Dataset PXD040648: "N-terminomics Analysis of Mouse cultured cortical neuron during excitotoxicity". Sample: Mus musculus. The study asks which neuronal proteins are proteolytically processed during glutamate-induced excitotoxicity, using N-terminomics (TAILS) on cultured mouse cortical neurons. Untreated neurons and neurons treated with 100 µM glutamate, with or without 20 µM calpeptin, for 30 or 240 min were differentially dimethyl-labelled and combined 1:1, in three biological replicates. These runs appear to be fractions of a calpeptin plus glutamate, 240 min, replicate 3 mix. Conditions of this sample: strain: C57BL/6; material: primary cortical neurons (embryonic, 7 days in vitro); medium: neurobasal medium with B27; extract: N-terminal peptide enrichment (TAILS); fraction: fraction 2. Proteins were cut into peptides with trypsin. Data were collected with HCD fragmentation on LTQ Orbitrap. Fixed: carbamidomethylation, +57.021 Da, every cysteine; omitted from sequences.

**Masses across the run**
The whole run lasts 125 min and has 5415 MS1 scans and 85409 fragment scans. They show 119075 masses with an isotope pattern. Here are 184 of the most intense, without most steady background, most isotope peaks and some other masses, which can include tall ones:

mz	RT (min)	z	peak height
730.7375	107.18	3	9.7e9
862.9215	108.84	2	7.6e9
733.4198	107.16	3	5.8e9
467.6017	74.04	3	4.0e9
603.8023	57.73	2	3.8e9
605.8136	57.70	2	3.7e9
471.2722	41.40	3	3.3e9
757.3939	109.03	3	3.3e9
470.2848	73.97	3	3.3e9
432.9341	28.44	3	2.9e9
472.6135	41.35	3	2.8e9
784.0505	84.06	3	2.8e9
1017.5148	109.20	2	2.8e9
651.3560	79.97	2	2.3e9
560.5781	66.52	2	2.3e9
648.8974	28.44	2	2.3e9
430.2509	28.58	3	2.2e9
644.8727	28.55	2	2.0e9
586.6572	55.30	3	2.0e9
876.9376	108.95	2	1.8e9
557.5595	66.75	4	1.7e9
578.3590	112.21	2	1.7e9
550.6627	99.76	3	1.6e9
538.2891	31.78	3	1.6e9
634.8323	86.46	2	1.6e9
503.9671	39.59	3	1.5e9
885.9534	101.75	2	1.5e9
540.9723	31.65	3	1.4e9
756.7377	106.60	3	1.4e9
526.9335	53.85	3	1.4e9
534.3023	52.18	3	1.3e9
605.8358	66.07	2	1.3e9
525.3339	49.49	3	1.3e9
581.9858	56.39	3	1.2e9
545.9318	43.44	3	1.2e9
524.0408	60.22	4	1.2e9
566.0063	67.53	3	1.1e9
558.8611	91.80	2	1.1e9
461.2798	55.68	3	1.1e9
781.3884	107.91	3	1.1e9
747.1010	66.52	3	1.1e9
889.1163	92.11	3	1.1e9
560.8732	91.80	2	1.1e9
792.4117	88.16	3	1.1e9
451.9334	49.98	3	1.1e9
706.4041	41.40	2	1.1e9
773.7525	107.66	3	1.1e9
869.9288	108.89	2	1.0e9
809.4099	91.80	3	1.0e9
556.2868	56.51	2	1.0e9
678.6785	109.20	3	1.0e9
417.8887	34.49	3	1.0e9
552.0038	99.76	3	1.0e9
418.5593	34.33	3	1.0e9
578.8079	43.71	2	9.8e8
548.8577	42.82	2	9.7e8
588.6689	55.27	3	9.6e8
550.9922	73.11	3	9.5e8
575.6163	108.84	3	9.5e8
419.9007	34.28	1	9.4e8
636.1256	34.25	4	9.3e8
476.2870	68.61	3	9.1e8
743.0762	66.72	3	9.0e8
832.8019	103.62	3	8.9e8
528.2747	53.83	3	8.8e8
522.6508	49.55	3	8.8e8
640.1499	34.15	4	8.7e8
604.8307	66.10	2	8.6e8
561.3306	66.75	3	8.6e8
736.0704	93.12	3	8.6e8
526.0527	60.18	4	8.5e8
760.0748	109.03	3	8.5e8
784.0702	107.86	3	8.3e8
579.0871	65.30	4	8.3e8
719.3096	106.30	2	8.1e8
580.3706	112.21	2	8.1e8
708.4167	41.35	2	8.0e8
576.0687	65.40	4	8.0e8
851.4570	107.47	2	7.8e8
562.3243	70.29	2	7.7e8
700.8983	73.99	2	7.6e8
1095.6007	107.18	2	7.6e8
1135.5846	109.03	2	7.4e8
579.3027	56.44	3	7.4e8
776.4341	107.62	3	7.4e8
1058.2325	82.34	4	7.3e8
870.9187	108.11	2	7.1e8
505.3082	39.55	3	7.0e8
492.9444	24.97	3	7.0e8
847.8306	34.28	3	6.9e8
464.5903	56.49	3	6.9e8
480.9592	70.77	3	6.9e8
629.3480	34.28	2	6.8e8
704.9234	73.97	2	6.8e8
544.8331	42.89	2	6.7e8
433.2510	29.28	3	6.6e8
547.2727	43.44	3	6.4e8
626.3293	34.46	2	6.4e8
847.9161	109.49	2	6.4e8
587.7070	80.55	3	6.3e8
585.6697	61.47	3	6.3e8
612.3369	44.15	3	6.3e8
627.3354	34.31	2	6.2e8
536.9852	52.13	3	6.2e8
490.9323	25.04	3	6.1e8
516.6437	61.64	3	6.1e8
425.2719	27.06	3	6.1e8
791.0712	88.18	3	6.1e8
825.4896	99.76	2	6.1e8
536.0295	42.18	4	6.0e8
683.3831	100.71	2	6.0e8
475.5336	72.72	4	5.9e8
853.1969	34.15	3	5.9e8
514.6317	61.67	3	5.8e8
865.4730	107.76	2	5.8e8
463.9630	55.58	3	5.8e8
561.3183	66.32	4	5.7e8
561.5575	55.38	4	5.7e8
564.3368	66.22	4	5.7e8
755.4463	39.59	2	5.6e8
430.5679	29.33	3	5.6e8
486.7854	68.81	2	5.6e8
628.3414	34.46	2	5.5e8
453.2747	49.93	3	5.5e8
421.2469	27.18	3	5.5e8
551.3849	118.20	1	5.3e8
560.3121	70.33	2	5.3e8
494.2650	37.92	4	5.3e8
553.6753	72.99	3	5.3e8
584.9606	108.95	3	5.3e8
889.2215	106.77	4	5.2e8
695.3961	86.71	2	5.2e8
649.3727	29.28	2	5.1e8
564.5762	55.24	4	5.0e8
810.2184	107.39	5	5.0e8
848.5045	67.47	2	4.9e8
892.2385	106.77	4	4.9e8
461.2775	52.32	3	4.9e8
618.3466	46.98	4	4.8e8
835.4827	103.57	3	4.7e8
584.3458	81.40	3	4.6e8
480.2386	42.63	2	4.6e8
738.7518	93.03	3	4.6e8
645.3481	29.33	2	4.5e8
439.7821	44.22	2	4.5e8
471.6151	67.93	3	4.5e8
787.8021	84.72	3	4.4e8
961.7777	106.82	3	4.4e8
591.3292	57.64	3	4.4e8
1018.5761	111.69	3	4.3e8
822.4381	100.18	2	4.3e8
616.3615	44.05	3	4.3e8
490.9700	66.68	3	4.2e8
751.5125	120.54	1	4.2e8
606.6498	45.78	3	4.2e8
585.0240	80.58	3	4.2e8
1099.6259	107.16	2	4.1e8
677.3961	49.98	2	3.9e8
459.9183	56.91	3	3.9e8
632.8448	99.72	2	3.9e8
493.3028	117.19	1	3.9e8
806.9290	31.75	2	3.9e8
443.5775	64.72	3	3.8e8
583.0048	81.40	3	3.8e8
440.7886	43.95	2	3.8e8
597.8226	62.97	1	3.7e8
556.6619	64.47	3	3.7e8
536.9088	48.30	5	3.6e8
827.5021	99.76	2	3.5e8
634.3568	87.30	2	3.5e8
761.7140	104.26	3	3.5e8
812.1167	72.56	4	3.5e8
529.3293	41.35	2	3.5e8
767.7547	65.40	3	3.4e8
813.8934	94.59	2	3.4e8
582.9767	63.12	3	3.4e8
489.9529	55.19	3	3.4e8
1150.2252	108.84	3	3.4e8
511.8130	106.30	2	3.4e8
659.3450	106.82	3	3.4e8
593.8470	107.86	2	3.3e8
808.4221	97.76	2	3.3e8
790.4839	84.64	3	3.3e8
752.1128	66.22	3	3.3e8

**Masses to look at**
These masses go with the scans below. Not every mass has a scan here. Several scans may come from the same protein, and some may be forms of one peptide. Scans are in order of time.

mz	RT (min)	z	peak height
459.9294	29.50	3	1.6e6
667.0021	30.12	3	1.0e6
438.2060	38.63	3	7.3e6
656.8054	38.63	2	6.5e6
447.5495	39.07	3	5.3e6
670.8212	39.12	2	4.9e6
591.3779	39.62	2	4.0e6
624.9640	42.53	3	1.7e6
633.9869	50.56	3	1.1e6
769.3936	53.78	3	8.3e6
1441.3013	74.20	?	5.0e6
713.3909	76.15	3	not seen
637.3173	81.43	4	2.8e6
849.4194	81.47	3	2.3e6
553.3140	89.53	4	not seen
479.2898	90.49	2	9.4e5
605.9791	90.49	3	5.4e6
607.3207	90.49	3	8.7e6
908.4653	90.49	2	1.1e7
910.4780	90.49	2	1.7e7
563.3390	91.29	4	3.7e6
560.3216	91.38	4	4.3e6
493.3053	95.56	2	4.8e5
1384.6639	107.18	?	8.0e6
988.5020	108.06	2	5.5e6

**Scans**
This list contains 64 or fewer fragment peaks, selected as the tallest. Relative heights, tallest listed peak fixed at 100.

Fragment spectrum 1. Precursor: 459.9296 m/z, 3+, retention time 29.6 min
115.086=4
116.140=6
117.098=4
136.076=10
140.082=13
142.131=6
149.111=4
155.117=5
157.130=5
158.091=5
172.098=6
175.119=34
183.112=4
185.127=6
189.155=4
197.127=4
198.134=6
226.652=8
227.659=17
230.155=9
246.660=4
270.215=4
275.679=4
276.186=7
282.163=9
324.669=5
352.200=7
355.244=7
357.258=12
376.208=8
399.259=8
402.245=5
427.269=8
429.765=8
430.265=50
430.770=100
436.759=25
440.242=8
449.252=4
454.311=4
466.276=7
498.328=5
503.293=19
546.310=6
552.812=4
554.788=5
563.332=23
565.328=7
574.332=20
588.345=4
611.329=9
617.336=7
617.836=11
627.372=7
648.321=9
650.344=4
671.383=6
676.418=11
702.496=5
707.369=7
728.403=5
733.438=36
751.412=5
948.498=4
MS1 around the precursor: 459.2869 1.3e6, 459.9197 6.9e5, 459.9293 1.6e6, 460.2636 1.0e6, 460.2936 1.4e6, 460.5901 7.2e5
Peptide: K(me2)LEVEYEQK(me2)R (prob. 85%)
Ion assignments: 136.08 imm. Y, 158.09 y1-NH3, 175.12 y1, 230.16 y3++, 270.22 b2, 376.21 y5++, 399.26 b3, 498.33 b4, 554.79 y8++, 588.35 y4, 611.33 y9++, 627.37 b5, 751.41 y5

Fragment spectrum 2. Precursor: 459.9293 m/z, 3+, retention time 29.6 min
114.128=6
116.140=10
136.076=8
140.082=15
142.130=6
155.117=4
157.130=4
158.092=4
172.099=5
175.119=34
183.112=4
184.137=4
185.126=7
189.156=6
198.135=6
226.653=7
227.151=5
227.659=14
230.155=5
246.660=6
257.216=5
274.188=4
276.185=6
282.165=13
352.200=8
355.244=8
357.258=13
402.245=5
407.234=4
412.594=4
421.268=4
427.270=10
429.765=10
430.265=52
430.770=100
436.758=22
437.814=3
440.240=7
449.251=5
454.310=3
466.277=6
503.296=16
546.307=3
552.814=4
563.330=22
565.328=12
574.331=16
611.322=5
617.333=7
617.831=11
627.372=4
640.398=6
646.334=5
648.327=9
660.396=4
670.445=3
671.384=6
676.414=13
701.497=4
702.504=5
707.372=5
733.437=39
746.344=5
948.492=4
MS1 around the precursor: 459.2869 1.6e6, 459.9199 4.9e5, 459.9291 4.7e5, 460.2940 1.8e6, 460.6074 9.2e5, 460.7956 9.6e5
Peptide: unknown

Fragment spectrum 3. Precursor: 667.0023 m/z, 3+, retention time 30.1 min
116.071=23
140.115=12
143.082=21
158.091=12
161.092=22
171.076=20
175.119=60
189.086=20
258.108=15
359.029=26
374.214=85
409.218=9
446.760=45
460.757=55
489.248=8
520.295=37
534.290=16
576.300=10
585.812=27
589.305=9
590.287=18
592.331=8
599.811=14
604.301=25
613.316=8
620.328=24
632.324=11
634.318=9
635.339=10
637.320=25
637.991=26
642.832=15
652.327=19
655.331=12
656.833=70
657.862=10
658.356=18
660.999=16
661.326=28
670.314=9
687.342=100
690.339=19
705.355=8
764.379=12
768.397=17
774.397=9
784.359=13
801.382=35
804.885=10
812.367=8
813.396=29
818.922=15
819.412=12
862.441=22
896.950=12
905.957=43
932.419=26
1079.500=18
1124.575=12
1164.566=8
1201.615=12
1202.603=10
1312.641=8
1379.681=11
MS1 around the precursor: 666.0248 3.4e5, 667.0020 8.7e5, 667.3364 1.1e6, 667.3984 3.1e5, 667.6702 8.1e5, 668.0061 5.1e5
Peptide: STSSTK(me2)SGK(me2)FMNPTDQAR (prob. 90%)
Ion assignments: 158.09 y1-NH3, 161.09 a2, 171.08 b2-H2O, 175.12 y1, 189.09 b2, 258.11 b3-H2O, 374.21 y3, 460.76 b9++, 489.25 y4, 534.29 b10++, 590.29 y5, 592.33 a6, 599.81 b11++, 620.33 b6, 637.99 y17+++, 656.83 b12++, 661.00 p-H2O+++, 661.33 p-NH3+++, 670.31 y6-NH3, 687.34 y6, 690.34 y12++, 705.36 b13++, 764.38 b8, 768.40 y13++, 784.36 y7-NH3, 801.38 y7, 804.89 b15-NH3++, 813.40 b15++, 818.92 y14++, 862.44 y15++, 896.95 y16-H2O++, 905.96 y16++, 932.42 y8, 1079.50 y9, 1312.64 b12, 1379.68 y12

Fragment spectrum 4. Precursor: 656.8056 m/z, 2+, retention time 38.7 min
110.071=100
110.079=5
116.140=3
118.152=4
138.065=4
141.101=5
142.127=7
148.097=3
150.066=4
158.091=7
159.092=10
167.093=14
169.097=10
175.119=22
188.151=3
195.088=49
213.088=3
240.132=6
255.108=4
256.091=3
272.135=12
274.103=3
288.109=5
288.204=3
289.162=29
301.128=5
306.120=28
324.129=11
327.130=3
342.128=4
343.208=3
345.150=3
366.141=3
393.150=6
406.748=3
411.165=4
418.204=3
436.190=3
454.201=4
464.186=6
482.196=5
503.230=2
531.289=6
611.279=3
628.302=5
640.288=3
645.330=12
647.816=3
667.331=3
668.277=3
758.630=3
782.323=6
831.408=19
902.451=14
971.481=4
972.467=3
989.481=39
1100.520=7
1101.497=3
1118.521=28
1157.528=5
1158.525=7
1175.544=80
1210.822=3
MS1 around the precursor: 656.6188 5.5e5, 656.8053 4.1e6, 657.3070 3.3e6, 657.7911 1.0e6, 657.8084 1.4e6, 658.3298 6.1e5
Peptide: HGESAWNLENR (prob. 99%)
Ion assignments: 110.07 imm. H, 158.09 y1-NH3, 159.09 imm. W, 167.09 a2, 175.12 y1, 195.09 b2, 256.09 int GES-H2O, 272.14 y2-NH3, 274.10 int GES, 289.16 y2, 301.13 int WN, 306.12 b3-H2O, 324.13 b3, 393.15 b4-H2O, 411.17 b4, 418.20 y3, 454.20 a5, 464.19 b5-H2O, 482.20 b5, 531.29 y4, 628.30 y5-NH3, 640.29 a6, 645.33 y5, 668.28 b6, 782.32 b7, 831.41 y6, 902.45 y7, 989.48 y8, 1100.52 y9-H2O, 1101.50 y9-NH3, 1118.52 y9, 1157.53 y10-H2O, 1158.53 y10-NH3, 1175.54 y10

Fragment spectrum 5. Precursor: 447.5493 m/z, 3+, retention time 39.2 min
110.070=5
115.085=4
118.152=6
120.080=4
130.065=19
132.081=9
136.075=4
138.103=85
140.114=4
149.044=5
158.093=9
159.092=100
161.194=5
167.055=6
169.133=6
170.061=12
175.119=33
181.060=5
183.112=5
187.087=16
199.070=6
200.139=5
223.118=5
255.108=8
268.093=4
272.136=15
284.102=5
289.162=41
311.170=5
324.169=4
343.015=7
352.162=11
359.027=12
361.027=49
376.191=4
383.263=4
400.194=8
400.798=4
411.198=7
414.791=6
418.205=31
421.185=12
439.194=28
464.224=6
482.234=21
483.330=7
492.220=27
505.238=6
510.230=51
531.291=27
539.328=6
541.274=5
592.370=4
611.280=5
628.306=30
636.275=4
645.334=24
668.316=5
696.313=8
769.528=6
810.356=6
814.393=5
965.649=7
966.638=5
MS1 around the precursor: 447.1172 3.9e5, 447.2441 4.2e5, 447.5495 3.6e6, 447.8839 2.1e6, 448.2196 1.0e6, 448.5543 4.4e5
Relative to scan 4, this peptide measures about 28.03 Da heavier. Shared peaks include scan 4's y1, y2, y3, y4 and y5. Moved by the same mass: that scan's b2 to 223.12, b3 to 352.16, b4 to 439.19, b5 to 510.23, b6 to 696.31.
Peptide: (me2)-HGESAWNLENR (prob. 90%)
Ion assignments: 110.07 imm. H, 138.10 a1, 158.09 y1-NH3, 159.09 imm. W, 175.12 y1, 223.12 b2, 272.14 y2-NH3, 289.16 y2, 324.17 a3, 352.16 b3, 400.19 y3-H2O, 411.20 a4, 418.21 y3, 421.19 b4-H2O, 439.19 b4, 482.23 a5, 492.22 b5-H2O, 510.23 b5, 531.29 y4, 628.31 y5-NH3, 645.33 y5, 668.32 a6, 696.31 b6, 810.36 b7, 814.39 y6-NH3

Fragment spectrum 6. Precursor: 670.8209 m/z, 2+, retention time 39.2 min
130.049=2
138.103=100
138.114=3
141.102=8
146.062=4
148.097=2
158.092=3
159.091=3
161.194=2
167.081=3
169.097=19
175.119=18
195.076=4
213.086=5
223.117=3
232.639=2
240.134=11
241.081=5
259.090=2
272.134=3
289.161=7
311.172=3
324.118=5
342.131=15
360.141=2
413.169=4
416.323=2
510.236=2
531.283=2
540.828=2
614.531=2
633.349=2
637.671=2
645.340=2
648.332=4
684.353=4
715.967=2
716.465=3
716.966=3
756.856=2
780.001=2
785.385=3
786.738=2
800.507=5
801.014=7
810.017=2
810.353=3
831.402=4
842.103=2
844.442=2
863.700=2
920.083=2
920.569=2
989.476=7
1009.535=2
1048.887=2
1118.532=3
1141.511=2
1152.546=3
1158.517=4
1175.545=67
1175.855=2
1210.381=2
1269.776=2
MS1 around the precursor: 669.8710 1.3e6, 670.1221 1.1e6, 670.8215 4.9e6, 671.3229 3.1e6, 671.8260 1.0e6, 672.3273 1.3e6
The same neutral mass as scan 5, at another charge and at about the same time. The peaks in common include scan 5's b2, b5, b7, y1, y2, y4 and y5.
Peptide: (me2)-HGESAWNLENR (prob. 90%)
Ion assignments: 138.10 a1, 158.09 y1-NH3, 159.09 imm. W, 175.12 y1, 223.12 b2, 272.13 y2-NH3, 289.16 y2, 510.24 b5, 531.28 y4, 645.34 y5, 810.35 b7, 831.40 y6, 989.48 y8, 1118.53 y9, 1158.52 y10-NH3, 1175.55 y10

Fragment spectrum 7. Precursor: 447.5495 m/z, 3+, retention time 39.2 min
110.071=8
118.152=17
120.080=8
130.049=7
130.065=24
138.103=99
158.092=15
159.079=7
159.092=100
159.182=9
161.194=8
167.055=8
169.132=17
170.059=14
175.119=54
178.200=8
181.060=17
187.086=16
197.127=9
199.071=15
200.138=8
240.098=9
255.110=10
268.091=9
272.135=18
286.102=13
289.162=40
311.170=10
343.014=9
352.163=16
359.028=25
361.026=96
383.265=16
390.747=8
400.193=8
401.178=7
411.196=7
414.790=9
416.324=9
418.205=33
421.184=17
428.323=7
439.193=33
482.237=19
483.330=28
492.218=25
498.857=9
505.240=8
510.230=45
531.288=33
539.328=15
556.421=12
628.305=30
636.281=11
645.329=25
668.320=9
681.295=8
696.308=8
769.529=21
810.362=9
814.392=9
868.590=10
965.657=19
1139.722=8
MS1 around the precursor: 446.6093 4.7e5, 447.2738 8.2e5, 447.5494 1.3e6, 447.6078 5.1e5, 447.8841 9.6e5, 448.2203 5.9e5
The same neutral mass as scan 6, at another charge and at about the same time. Shared peaks include that scan's b5, b7, y1, y2, y4 and y5.
Peptide: (me2)-HGESAWNLENR (prob. 90%)
Ion assignments: 110.07 imm. H, 138.10 a1, 158.09 y1-NH3, 159.09 imm. W, 175.12 y1, 272.14 y2-NH3, 289.16 y2, 352.16 b3, 400.19 y3-H2O, 401.18 y3-NH3, 411.20 a4, 418.21 y3, 421.18 b4-H2O, 439.19 b4, 482.24 a5, 492.22 b5-H2O, 510.23 b5, 531.29 y4, 628.31 y5-NH3, 645.33 y5, 668.32 a6, 696.31 b6, 810.36 b7, 814.39 y6-NH3

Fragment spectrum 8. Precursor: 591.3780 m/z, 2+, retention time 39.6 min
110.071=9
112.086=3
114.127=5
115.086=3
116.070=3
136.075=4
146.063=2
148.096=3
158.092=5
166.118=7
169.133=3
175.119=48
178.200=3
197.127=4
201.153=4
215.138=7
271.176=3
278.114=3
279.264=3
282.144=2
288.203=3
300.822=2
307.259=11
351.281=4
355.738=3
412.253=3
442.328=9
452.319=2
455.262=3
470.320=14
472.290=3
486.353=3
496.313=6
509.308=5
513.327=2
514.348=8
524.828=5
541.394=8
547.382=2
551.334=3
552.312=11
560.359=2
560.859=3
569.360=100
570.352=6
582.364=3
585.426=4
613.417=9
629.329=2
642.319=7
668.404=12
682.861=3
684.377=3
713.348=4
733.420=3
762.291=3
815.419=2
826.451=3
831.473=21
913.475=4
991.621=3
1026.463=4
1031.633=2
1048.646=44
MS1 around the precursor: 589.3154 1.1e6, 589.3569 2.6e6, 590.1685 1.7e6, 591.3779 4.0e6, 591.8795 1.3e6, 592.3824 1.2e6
Peptide: (me2+4)-TGK(me2+4)YVPPSLR (prob. 90%)
Ion assignments: 112.09 imm. R-NH3, 136.08 imm. Y, 158.09 y1-NH3, 169.13 int VP-CO, 175.12 y1, 197.13 int VP, 271.18 y2-NH3, 282.14 int PPS, 288.20 y2, 351.28 b3, 355.74 b6++, 455.26 y4-NH3, 472.29 y4, 486.35 a4, 496.31 y8++, 514.35 b4, 524.83 y9++, 551.33 y5-H2O, 552.31 y5-NH3, 585.43 a5, 613.42 b5, 668.40 y6, 831.47 y7, 991.62 y8, 1048.65 y9

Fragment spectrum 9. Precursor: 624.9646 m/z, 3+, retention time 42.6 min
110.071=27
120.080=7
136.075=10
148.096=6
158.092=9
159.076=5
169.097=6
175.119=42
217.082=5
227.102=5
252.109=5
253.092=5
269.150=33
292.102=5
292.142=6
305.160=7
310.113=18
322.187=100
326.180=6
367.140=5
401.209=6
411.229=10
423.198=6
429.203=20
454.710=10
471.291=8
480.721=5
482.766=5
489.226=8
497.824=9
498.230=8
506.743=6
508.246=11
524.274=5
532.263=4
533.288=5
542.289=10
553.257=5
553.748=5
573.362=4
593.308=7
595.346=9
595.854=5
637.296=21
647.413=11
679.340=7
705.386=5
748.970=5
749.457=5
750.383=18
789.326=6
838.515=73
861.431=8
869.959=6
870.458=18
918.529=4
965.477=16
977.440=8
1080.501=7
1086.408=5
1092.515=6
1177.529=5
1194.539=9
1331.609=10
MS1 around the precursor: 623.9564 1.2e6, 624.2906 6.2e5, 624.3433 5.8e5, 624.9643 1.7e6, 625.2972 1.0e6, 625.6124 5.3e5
Peptide: (me2+4)-SGDHLHNDSQIEADFR (prob. 90%)
Ion assignments: 110.07 imm. H, 120.08 imm. F, 158.09 y1-NH3, 175.12 y1, 252.11 int HN, 253.09 int DH, 292.14 b3, 305.16 y2-NH3, 310.11 int GDH, 322.19 y2, 401.21 a4, 423.20 int GDHL, 429.20 b4, 454.71 b8++, 489.23 b9-H2O++, 498.23 b9++, 508.25 y4, 524.27 b5-H2O, 542.29 b5, 553.26 b10-H2O++, 553.75 b10-NH3++, 637.30 y5, 679.34 b6, 750.38 y6, 965.48 y8, 977.44 b9-H2O, 1080.50 y9, 1177.53 y10-NH3, 1194.54 y10, 1331.61 y11

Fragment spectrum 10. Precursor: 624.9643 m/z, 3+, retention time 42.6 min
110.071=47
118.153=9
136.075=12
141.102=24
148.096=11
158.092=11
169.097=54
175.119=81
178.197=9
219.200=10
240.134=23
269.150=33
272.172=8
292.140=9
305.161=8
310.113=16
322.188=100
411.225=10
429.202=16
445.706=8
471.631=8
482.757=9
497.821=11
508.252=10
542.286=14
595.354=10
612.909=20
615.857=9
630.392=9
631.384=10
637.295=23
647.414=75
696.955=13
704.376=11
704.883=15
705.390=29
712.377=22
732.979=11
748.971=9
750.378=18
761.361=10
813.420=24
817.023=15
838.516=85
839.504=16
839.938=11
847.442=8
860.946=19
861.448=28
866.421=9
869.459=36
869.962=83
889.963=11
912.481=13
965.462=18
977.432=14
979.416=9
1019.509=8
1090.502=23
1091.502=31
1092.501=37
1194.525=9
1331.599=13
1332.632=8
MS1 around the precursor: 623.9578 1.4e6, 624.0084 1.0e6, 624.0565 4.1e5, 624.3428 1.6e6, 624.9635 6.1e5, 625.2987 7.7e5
The same precursor as scan 9 and at about the same time. Recurring here: scan 9's b5, y1, y2, y4, y5, y6, y8 and y11.
Peptide: (me2+4)-SGDHLHNDSQIEADFR (prob. 90%)
Ion assignments: 110.07 imm. H, 158.09 y1-NH3, 175.12 y1, 292.14 b3, 305.16 y2-NH3, 310.11 int GDH, 322.19 y2, 429.20 b4, 445.71 b8-H2O++, 508.25 y4, 542.29 b5, 637.30 y5, 750.38 y6, 965.46 y8, 977.43 b9-H2O, 1331.60 y11

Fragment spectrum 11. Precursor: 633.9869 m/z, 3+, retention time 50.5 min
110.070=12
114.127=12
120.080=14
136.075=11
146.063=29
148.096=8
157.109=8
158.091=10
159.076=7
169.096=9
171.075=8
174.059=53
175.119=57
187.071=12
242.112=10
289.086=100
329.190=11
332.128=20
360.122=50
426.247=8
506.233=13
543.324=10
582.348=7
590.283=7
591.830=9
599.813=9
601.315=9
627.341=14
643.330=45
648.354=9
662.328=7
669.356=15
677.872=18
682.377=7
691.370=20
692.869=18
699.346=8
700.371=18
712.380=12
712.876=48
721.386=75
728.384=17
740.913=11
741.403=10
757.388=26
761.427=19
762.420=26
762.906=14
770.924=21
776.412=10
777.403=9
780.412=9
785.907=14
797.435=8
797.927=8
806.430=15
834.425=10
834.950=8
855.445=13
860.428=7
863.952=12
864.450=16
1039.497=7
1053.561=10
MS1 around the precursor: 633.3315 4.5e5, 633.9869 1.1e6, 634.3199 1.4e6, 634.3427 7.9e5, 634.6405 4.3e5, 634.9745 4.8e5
Peptide: (ac)-MDAVSTATQGTGRPRPGR (prob. 99%)
Ion assignments: 146.06 a1, 157.11 y1-H2O, 158.09 y1-NH3, 159.08 int GT, 174.06 b1, 175.12 y1, 187.07 int DA, 289.09 b2, 329.19 y3, 332.13 a3, 360.12 b3, 582.35 y5, 591.83 y11++, 627.34 y12++, 669.36 y13-NH3++, 677.87 y13++, 712.38 y14-H2O++, 712.88 y14-NH3++, 721.39 y14++, 770.92 y15++, 797.44 y16-H2O++, 797.93 y16-NH3++, 806.43 y16++, 855.45 y17-NH3++, 863.95 y17++, 864.45 y17++ isotope

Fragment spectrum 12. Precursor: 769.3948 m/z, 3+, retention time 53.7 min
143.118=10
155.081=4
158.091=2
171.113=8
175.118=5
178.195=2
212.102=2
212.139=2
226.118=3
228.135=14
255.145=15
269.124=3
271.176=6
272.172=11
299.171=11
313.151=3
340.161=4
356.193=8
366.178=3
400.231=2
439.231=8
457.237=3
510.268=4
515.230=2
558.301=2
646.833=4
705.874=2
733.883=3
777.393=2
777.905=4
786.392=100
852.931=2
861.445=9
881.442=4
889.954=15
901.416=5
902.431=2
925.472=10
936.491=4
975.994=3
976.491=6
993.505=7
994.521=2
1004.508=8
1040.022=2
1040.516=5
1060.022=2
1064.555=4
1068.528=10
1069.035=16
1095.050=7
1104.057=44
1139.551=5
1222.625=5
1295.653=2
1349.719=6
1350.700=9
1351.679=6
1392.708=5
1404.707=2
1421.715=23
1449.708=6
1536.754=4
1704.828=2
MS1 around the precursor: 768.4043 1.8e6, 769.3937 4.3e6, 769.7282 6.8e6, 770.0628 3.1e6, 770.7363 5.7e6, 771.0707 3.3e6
Peptide: (me2)-AAGAGTAGPASGPGVVRDPMASQPR (prob. 90%)
Ion assignments: 143.12 a2, 155.08 int GP, 158.09 y1-NH3, 171.11 b2, 175.12 y1, 212.10 int GPG, 226.12 int QP, 228.14 b3, 255.15 y2-NH3, 271.18 a4, 272.17 y2, 299.17 b4, 313.15 int SQP, 356.19 b5, 400.23 y3, 439.23 b6-H2O, 457.24 b6, 510.27 b7-H2O, 515.23 int PMASQ, 558.30 y5, 733.88 y14++, 777.39 y15++, 786.39 y7, 852.93 y17-NH3++, 861.45 y17++, 881.44 y18-NH3++, 889.95 y18++, 901.42 y8, 925.47 y19++, 975.99 y20++, 976.49 b13-H2O, 1004.51 y21++, 1040.02 y22++, 1040.52 y22++ isotope, 1060.02 y23-NH3++, 1068.53 y23++, 1069.04 y23++ isotope, 1095.05 y24-H2O++, 1104.06 y24++, 1139.55 y10-NH3, 1295.65 y12-NH3, 1392.71 y13-NH3, 1536.75 y15-NH3

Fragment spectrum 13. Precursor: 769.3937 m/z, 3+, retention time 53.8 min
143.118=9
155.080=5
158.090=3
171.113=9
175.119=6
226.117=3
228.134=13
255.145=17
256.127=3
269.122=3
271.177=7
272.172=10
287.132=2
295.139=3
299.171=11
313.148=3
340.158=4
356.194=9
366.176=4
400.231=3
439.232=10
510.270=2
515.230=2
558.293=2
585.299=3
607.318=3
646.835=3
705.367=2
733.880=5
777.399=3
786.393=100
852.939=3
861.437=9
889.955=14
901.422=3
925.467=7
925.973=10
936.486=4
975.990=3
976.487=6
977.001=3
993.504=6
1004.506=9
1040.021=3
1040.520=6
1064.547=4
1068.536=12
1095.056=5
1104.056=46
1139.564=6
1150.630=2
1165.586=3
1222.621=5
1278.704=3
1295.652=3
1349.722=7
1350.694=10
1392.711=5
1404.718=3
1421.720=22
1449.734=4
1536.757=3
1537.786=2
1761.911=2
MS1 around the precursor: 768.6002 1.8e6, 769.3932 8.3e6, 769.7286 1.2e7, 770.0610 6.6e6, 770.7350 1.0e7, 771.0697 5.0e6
Same precursor as scan 12 and at about the same time. The peaks in common include that scan's y17++, y18++, y19++, y20++, y21++, y22++, y23++ and y24++.
Peptide: (me2)-AAGAGTAGPASGPGVVRDPMASQPR (prob. 90%)
Ion assignments: 143.12 a2, 155.08 int GP, 158.09 y1-NH3, 171.11 b2, 175.12 y1, 226.12 int QP, 228.13 b3, 255.15 y2-NH3, 256.13 int PAS, 269.12 int ASQ-H2O, 271.18 a4, 272.17 y2, 287.13 int ASQ, 295.14 int SQP-H2O, 299.17 b4, 313.15 int SQP, 356.19 b5, 400.23 y3, 439.23 b6-H2O, 510.27 b7-H2O, 515.23 int PMASQ, 558.29 y5, 585.30 b8, 705.37 y13++, 733.88 y14++, 777.40 y15++, 786.39 y7, 852.94 y17-NH3++, 861.44 y17++, 889.96 y18++, 901.42 y8, 925.47 y19++, 925.97 y19++ isotope, 975.99 y20++, 976.49 b13-H2O, 1004.51 y21++, 1040.02 y22++, 1040.52 y22++ isotope, 1068.54 y23++, 1095.06 y24-H2O++, 1104.06 y24++, 1139.56 y10-NH3, 1295.65 y12-NH3, 1392.71 y13-NH3, 1449.73 y14-NH3, 1536.76 y15-NH3

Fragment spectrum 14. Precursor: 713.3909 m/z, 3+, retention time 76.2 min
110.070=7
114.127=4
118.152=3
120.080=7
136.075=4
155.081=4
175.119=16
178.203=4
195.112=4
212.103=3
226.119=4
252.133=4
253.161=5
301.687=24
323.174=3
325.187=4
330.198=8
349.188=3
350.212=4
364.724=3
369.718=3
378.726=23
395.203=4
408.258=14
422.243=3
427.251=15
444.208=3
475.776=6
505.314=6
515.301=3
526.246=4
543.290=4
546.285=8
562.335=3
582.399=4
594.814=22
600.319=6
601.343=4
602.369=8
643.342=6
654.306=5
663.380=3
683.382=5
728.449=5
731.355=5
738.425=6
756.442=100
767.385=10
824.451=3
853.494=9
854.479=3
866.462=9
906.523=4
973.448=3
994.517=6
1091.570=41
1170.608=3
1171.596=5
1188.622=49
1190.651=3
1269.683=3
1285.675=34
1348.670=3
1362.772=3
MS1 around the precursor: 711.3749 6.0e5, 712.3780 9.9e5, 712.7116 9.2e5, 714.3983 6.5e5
Peptide: (me2)-KPPGPPPGPPPPQVLQMYGR (prob. 90%)
Ion assignments: 136.08 imm. Y, 155.08 int PG, 175.12 y1, 195.11 int PP, 226.12 int PQ, 252.13 int PPG, 253.16 b5++, 301.69 b6++, 323.17 int PPQ, 325.19 int PQV, 349.19 int PPGP, 350.21 b7++, 369.72 b8-H2O++, 378.73 b8++, 395.20 y3, 408.26 b4, 422.24 int PPQV, 427.25 b9++, 475.78 b10++, 505.31 b5, 515.30 b11-H2O++, 526.25 y4, 543.29 int PPGPPP, 546.29 y9++, 594.81 y10++, 602.37 b6, 643.34 y11++, 654.31 y5, 663.38 int PPQVLQ, 728.45 a8, 738.43 b8-H2O, 756.44 b8, 767.39 y6, 853.49 b9, 866.46 y7, 994.52 y8, 1091.57 y9, 1171.60 y10-NH3, 1188.62 y10, 1285.68 y11

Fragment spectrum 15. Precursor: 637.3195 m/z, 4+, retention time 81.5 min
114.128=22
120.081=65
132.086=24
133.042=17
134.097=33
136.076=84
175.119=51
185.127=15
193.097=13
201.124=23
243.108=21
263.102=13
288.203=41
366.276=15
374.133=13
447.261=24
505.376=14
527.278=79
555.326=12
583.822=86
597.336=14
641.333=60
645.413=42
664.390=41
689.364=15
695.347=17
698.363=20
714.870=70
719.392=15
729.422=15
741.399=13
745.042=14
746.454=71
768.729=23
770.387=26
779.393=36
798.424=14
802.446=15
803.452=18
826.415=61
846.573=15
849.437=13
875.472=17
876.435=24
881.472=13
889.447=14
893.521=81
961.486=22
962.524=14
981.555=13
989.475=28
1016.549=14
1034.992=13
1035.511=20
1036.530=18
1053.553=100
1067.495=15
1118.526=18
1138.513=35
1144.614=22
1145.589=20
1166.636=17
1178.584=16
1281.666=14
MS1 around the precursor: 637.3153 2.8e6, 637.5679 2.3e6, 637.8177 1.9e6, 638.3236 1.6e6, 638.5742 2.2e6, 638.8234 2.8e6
Peptide: GGQALRDAGYEFDICFTSVQK(me2)R (prob. 85%)
Ion assignments: 120.08 imm. F, 133.04 imm. C(cam), 136.08 imm. Y, 175.12 y1, 185.13 int AL, 243.11 b3, 263.10 int FD, 447.26 y7++, 527.28 y8++, 583.82 y9++, 641.33 y10++, 645.41 y5, 698.36 b7, 714.87 y11++, 729.42 y6-NH3, 745.04 y18+++, 746.45 y6, 768.73 y19+++, 770.39 y12-H2O++, 779.39 y12++, 798.42 a9, 826.42 b9, 893.52 y7, 961.49 a10, 989.48 b10, 1036.53 y8-NH3, 1053.55 y8, 1118.53 b11, 1166.64 y9, 1281.67 y10

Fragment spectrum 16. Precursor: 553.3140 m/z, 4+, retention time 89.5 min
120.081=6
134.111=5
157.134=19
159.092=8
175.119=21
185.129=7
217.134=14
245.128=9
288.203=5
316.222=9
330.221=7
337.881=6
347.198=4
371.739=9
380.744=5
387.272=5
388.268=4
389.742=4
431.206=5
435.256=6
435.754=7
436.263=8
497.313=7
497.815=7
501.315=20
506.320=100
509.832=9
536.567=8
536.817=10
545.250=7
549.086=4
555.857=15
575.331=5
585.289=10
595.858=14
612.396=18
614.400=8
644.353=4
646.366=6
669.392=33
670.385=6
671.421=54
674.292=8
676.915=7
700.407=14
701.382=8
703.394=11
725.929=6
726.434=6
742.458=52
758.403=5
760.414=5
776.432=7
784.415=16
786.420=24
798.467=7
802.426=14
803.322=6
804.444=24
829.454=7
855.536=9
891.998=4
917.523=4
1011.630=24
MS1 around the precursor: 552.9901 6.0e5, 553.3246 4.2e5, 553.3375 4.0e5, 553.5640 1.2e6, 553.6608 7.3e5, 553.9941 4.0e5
Peptide: ALPFWNEEIVPQIK(me2)EGK(me2)R (prob. 35%)
Ion assignments: 120.08 imm. F, 157.13 a2, 159.09 imm. W, 175.12 y1, 185.13 b2, 337.88 y8+++, 388.27 y3, 431.21 int PFW, 497.31 y8-H2O++, 497.82 y8-H2O++ isotope, 506.32 y8++, 545.25 int PFWN, 555.86 y9++, 612.40 y10++, 674.29 int PFWNE, 676.92 y11++, 798.47 y13++, 1011.63 y8

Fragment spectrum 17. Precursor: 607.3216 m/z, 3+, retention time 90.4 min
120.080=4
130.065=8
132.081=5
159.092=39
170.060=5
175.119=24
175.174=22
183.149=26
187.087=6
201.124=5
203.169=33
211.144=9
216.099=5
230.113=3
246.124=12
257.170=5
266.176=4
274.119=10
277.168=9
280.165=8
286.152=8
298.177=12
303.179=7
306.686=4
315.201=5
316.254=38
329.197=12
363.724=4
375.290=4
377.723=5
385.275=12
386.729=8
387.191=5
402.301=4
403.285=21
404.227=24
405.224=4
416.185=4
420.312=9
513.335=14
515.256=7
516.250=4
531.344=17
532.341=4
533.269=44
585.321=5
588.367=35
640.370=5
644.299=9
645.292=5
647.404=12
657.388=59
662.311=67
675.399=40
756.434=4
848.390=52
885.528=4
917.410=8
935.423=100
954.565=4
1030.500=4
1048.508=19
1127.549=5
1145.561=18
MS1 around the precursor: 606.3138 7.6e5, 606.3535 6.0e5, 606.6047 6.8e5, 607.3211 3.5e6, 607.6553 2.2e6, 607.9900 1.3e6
Peptide: (me2+4)-GLLSQGSPLSWEETQR (prob. 90%)
Ion assignments: 159.09 imm. W, 175.12 y1, 175.17 a2, 183.15 int PL-CO, 201.12 int LS, 203.17 b2, 211.14 int PL, 216.10 int SQ, 230.11 int TQ, 246.12 int SW-CO, 274.12 int SW, 280.17 int SPL-H2O, 286.15 y2-NH3, 298.18 int SPL, 303.18 y2, 316.25 b3, 375.29 a4, 385.28 b4-H2O, 403.29 b4, 404.23 y3, 416.19 y6-NH3++, 513.34 b5-H2O, 515.26 y4-H2O, 531.34 b5, 533.27 y4, 588.37 b6, 644.30 y5-H2O, 647.40 a7, 657.39 b7-H2O, 662.31 y5, 675.40 b7, 848.39 y6, 885.53 b9, 917.41 y7-H2O, 935.42 y7, 954.57 b10-H2O, 1030.50 y8-H2O, 1048.51 y8, 1127.55 y9-H2O, 1145.56 y9

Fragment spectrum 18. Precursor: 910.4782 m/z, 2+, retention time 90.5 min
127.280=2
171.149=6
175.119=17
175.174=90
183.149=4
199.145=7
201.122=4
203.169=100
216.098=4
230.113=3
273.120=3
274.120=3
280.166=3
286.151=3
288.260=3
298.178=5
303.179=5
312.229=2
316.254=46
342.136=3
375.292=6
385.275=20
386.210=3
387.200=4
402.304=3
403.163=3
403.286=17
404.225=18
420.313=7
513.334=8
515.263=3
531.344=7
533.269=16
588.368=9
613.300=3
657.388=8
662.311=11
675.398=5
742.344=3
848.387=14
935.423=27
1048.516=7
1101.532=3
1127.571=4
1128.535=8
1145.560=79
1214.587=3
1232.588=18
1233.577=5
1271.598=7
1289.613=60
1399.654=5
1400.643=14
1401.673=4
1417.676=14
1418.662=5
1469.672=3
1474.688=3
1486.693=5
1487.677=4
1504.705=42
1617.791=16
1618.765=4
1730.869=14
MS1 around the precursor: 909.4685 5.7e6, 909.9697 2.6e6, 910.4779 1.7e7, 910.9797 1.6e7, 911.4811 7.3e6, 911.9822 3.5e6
Same neutral mass as scan 17, at another charge and at about the same time. The peaks in common include that scan's y2, y3, y4, y5, y6, y7, y8 and y9.
Peptide: (me2+4)-GLLSQGSPLSWEETQR (prob. 90%)
Ion assignments: 175.12 y1, 175.17 a2, 201.12 int LS, 203.17 b2, 216.10 int SQ, 230.11 int TQ, 273.12 int SQG, 274.12 int SW, 280.17 int SPL-H2O, 286.15 y2-NH3, 288.26 a3, 298.18 int SPL, 303.18 y2, 316.25 b3, 375.29 a4, 385.28 b4-H2O, 387.20 y3-NH3, 403.16 int SWE, 403.29 b4, 404.23 y3, 513.33 b5-H2O, 515.26 y4-H2O, 531.34 b5, 533.27 y4, 588.37 b6, 613.30 int PLSWE, 657.39 b7-H2O, 662.31 y5, 675.40 b7, 742.34 int PLSWEE, 848.39 y6, 935.42 y7, 1048.52 y8, 1128.54 y9-NH3, 1145.56 y9, 1214.59 y10-H2O, 1232.59 y10, 1271.60 y11-H2O, 1289.61 y11, 1399.65 y12-H2O, 1400.64 y12-NH3, 1417.68 y12, 1486.69 y13-H2O, 1487.68 y13-NH3, 1504.71 y13, 1617.79 y14, 1730.87 y15

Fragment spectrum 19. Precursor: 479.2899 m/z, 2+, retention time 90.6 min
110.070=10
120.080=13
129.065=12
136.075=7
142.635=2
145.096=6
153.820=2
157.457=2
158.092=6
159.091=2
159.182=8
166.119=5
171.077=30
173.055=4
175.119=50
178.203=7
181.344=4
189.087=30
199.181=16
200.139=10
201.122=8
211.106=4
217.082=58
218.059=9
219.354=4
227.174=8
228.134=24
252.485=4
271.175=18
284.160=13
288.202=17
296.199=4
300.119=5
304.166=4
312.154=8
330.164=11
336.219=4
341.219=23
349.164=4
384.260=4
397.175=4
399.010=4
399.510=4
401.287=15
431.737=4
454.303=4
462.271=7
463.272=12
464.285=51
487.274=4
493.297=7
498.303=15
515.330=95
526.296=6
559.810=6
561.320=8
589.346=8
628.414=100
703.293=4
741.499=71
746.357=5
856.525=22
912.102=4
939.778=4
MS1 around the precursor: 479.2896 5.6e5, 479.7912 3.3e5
Peptide: TDLLNIIR (prob. 99%)
Ion assignments: 158.09 y1-NH3, 175.12 y1, 189.09 a2, 199.18 int LL-CO, 200.14 int LN-CO, 217.08 b2, 227.17 int LL, 228.13 int LN, 271.18 y2-NH3, 288.20 y2, 312.15 b3-H2O, 330.16 b3, 341.22 int LLN, 384.26 y3-NH3, 401.29 y3, 454.30 int LLNI, 498.30 y4-NH3, 515.33 y4, 628.41 y5, 741.50 y6, 856.53 y7

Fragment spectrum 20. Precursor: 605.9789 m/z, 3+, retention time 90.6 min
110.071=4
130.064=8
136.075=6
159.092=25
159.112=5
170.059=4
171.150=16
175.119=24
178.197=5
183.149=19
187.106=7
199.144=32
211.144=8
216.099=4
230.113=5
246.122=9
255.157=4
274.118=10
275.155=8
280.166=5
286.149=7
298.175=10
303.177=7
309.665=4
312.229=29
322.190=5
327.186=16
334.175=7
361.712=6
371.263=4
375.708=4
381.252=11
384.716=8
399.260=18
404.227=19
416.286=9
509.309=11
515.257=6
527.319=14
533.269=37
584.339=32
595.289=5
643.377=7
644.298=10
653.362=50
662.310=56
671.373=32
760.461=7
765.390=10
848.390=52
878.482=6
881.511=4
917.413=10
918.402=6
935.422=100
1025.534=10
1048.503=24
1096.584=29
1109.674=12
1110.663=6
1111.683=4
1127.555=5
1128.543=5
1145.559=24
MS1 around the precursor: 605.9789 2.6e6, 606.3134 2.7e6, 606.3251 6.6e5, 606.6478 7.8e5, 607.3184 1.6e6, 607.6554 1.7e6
Compared with scan 18, the neutral mass is about 4.03 Da lighter. Shared peaks include scan 18's y2, y3, y4, y5, y6, y7, y8 and y9. Shifted by that mass: scan 18's b2 to 199.14, b3 to 312.23, b4 to 399.26, b5 to 527.32, b6 to 584.34.
Peptide: (me2)-GLLSQGSPLSWEETQR (prob. 90%)
Ion assignments: 159.09 imm. W, 171.15 a2, 175.12 y1, 183.15 int PL-CO, 199.14 b2, 211.14 int PL, 216.10 int SQ, 230.11 int TQ, 246.12 int SW-CO, 274.12 int SW, 280.17 int SPL-H2O, 286.15 y2-NH3, 298.18 int SPL, 303.18 y2, 312.23 b3, 371.26 a4, 381.25 b4-H2O, 399.26 b4, 404.23 y3, 509.31 b5-H2O, 515.26 y4-H2O, 527.32 b5, 533.27 y4, 584.34 b6, 643.38 a7, 644.30 y5-H2O, 653.36 b7-H2O, 662.31 y5, 671.37 b7, 848.39 y6, 881.51 b9, 917.41 y7-H2O, 918.40 y7-NH3, 935.42 y7, 1048.50 y8, 1127.56 y9-H2O, 1145.56 y9

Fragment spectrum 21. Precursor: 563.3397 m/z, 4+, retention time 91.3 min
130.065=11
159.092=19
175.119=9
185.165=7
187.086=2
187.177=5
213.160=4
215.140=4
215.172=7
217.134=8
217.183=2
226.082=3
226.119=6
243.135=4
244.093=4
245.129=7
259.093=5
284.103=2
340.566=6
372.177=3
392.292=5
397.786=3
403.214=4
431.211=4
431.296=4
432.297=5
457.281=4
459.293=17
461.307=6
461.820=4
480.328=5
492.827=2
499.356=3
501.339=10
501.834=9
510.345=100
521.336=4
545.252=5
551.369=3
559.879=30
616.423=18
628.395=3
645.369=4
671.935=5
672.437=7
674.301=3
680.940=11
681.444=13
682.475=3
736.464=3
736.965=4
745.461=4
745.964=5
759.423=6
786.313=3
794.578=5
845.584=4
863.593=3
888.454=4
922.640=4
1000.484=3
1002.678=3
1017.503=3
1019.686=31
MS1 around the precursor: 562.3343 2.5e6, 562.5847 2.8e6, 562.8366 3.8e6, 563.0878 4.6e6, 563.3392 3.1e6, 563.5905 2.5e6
Peptide: (me2+4)-ALPFWNEEIVPQIK(me2+4)EGK(me2+4)R (prob. 90%)
Ion assignments: 159.09 imm. W, 175.12 y1, 185.17 int IV-CO, 213.16 int IV, 215.14 int EI-CO, 217.13 int PF-CO, 217.18 b2, 226.08 int NE-H2O, 226.12 int PQ, 243.14 int EI, 244.09 int NE, 245.13 int PF, 259.09 int EE, 340.57 y8+++, 372.18 int EEI, 392.29 y3, 397.79 y6++, 431.21 int PFW, 461.31 b4, 461.82 y7++, 499.36 int PQIK(me2+4), 501.34 y8-H2O++, 501.83 y8-NH3++, 510.35 y8++, 521.34 y4, 545.25 int PFWN, 551.37 y9-NH3++, 559.88 y9++, 616.42 y10++, 628.40 int PQIK(me2+4)E, 671.94 y11-H2O++, 672.44 y11-NH3++, 680.94 y11++, 681.44 y11++ isotope, 736.46 y12-H2O++, 736.97 y12-H2O++ isotope, 745.46 y12++, 745.96 y12++ isotope, 794.58 y6, 922.64 y7, 1019.69 y8

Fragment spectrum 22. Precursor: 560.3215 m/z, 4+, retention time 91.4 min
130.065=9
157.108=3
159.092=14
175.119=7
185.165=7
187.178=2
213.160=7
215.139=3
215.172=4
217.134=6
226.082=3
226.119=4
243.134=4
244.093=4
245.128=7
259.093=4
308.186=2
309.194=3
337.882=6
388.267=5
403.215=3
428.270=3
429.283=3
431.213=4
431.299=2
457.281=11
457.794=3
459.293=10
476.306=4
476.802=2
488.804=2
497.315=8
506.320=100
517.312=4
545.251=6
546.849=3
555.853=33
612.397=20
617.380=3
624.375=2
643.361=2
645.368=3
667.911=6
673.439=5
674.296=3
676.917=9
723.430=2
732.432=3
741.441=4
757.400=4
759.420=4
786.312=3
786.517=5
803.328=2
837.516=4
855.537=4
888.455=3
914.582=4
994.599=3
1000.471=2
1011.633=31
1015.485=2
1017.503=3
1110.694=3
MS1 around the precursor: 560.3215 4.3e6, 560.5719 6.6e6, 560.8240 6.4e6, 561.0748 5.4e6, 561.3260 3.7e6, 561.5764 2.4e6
Peptide: (me2)-ALPFWNEEIVPQIK(me2)EGK(me2)R (prob. 90%)
Ion assignments: 157.11 y1-H2O, 159.09 imm. W, 175.12 y1, 185.17 a2, 213.16 b2, 215.14 int EI-CO, 217.13 int PF-CO, 226.08 int NE-H2O, 226.12 int PQ, 243.13 int EI, 244.09 int NE, 245.13 int PF, 259.09 int EE, 337.88 y8+++, 388.27 y3, 457.28 b4, 457.79 y7++, 497.32 y8-H2O++, 506.32 y8++, 517.31 y4, 545.25 int PFWN, 546.85 y9-H2O++, 555.85 y9++, 612.40 y10++, 624.38 int PQIK(me2)E, 643.36 b5, 667.91 y11-H2O++, 673.44 y5, 674.30 int PFWNE, 676.92 y11++, 732.43 y12-H2O++, 741.44 y12++, 757.40 b6, 786.52 y6, 914.58 y7, 994.60 y8-NH3, 1011.63 y8, 1015.49 b8, 1110.69 y9

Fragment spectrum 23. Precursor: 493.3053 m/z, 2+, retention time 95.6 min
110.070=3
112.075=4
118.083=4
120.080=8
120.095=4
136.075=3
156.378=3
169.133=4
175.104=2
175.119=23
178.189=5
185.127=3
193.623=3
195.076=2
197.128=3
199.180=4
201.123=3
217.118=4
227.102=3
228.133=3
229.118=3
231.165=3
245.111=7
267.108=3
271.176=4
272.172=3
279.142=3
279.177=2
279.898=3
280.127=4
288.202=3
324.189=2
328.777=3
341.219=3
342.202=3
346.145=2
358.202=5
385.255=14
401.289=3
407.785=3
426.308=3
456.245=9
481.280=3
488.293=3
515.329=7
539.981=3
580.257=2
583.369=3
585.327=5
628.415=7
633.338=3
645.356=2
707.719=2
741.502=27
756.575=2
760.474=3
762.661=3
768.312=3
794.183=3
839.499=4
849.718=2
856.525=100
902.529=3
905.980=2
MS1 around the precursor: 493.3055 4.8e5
Relative to scan 19, the neutral mass is about 28.03 Da heavier. Shared peaks include that scan's y1, y2, y3, y4, y5, y6 and y7. Shifted by that mass: that scan's b2 to 245.11, b3 to 358.20.
Peptide: (me2)-TDLLNIIR (prob. 90%)
Ion assignments: 175.12 y1, 201.12 int DL-CO, 217.12 a2, 227.10 b2-H2O, 228.13 int LN, 229.12 int DL, 245.11 b2, 271.18 y2-NH3, 288.20 y2, 341.22 int LLN, 342.20 int DLL, 358.20 b3, 401.29 y3, 456.25 int DLLN, 515.33 y4, 585.33 b5, 628.42 y5, 741.50 y6, 839.50 y7-NH3, 856.53 y7

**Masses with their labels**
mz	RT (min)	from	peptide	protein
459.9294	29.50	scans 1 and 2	K(me2)LEVEYEQK(me2)R	Wbp11
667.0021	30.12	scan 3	STSSTK(me2)SGK(me2)FMNPTDQAR	Wbp11
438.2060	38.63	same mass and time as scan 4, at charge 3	HGESAWNLENR	Pgam1
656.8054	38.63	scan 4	HGESAWNLENR	Pgam1
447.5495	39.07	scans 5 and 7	(me2)-HGESAWNLENR	Pgam1
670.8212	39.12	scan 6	(me2)-HGESAWNLENR	Pgam1
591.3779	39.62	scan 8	(me2+4)-TGK(me2+4)YVPPSLR	Eif3g
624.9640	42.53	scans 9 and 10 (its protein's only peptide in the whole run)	(me2+4)-SGDHLHNDSQIEADFR	Top1 (rests on one peptide)
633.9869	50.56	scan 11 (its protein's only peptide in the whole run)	(ac)-MDAVSTATQGTGRPRPGR	Knop1 (rests on one peptide)
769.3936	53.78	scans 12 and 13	(me2)-AAGAGTAGPASGPGVVRDPMASQPR	Terf2
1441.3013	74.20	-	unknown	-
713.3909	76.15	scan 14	(me2)-KPPGPPPGPPPPQVLQMYGR	Wbp11
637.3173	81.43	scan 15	GGQALRDAGYEFDICFTSVQK(me2)R	Pgam1
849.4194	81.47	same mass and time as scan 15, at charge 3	GGQALRDAGYEFDICFTSVQK(me2)R	Pgam1
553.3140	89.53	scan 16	ALPFWNEEIVPQIK(me2)EGK(me2)R (only a guess)	Pgam1, if the peptide is right
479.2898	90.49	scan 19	TDLLNIIR	Terf2
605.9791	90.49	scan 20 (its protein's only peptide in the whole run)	(me2)-GLLSQGSPLSWEETQR	Gclc (rests on one peptide)
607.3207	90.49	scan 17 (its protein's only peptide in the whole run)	(me2+4)-GLLSQGSPLSWEETQR	Gclc (rests on one peptide)
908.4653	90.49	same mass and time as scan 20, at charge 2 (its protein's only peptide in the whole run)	(me2)-GLLSQGSPLSWEETQR	Gclc (rests on one peptide)
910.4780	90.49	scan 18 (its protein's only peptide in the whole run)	(me2+4)-GLLSQGSPLSWEETQR	Gclc (rests on one peptide)
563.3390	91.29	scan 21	(me2+4)-ALPFWNEEIVPQIK(me2+4)EGK(me2+4)R	Pgam1
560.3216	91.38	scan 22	(me2)-ALPFWNEEIVPQIK(me2)EGK(me2)R	Pgam1
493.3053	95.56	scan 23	(me2)-TDLLNIIR	Terf2
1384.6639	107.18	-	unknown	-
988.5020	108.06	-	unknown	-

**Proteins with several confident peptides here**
- Scans 1, 3 and 14: 3 peptides of WW domain-binding protein 11 (Wbp11, Q923D5). These scans cover residues 5-22, 109-118 and 198-217 of its 641 residues.
- Scans 4, 5, 6, 7, 15, 21 and 22: 3 peptides of Phosphoglycerate mutase 1 (Pgam1, Q9DBJ1). These scans cover residues 11-21, 41-62 and 163-180 of its 254 residues. Scan 16 may belong here too.
- Scans 12, 13, 19 and 23: 2 peptides of Telomeric repeat-binding factor 2 (Terf2, O35144). These scans cover residues 2-26 and 238-245 of its 541 residues.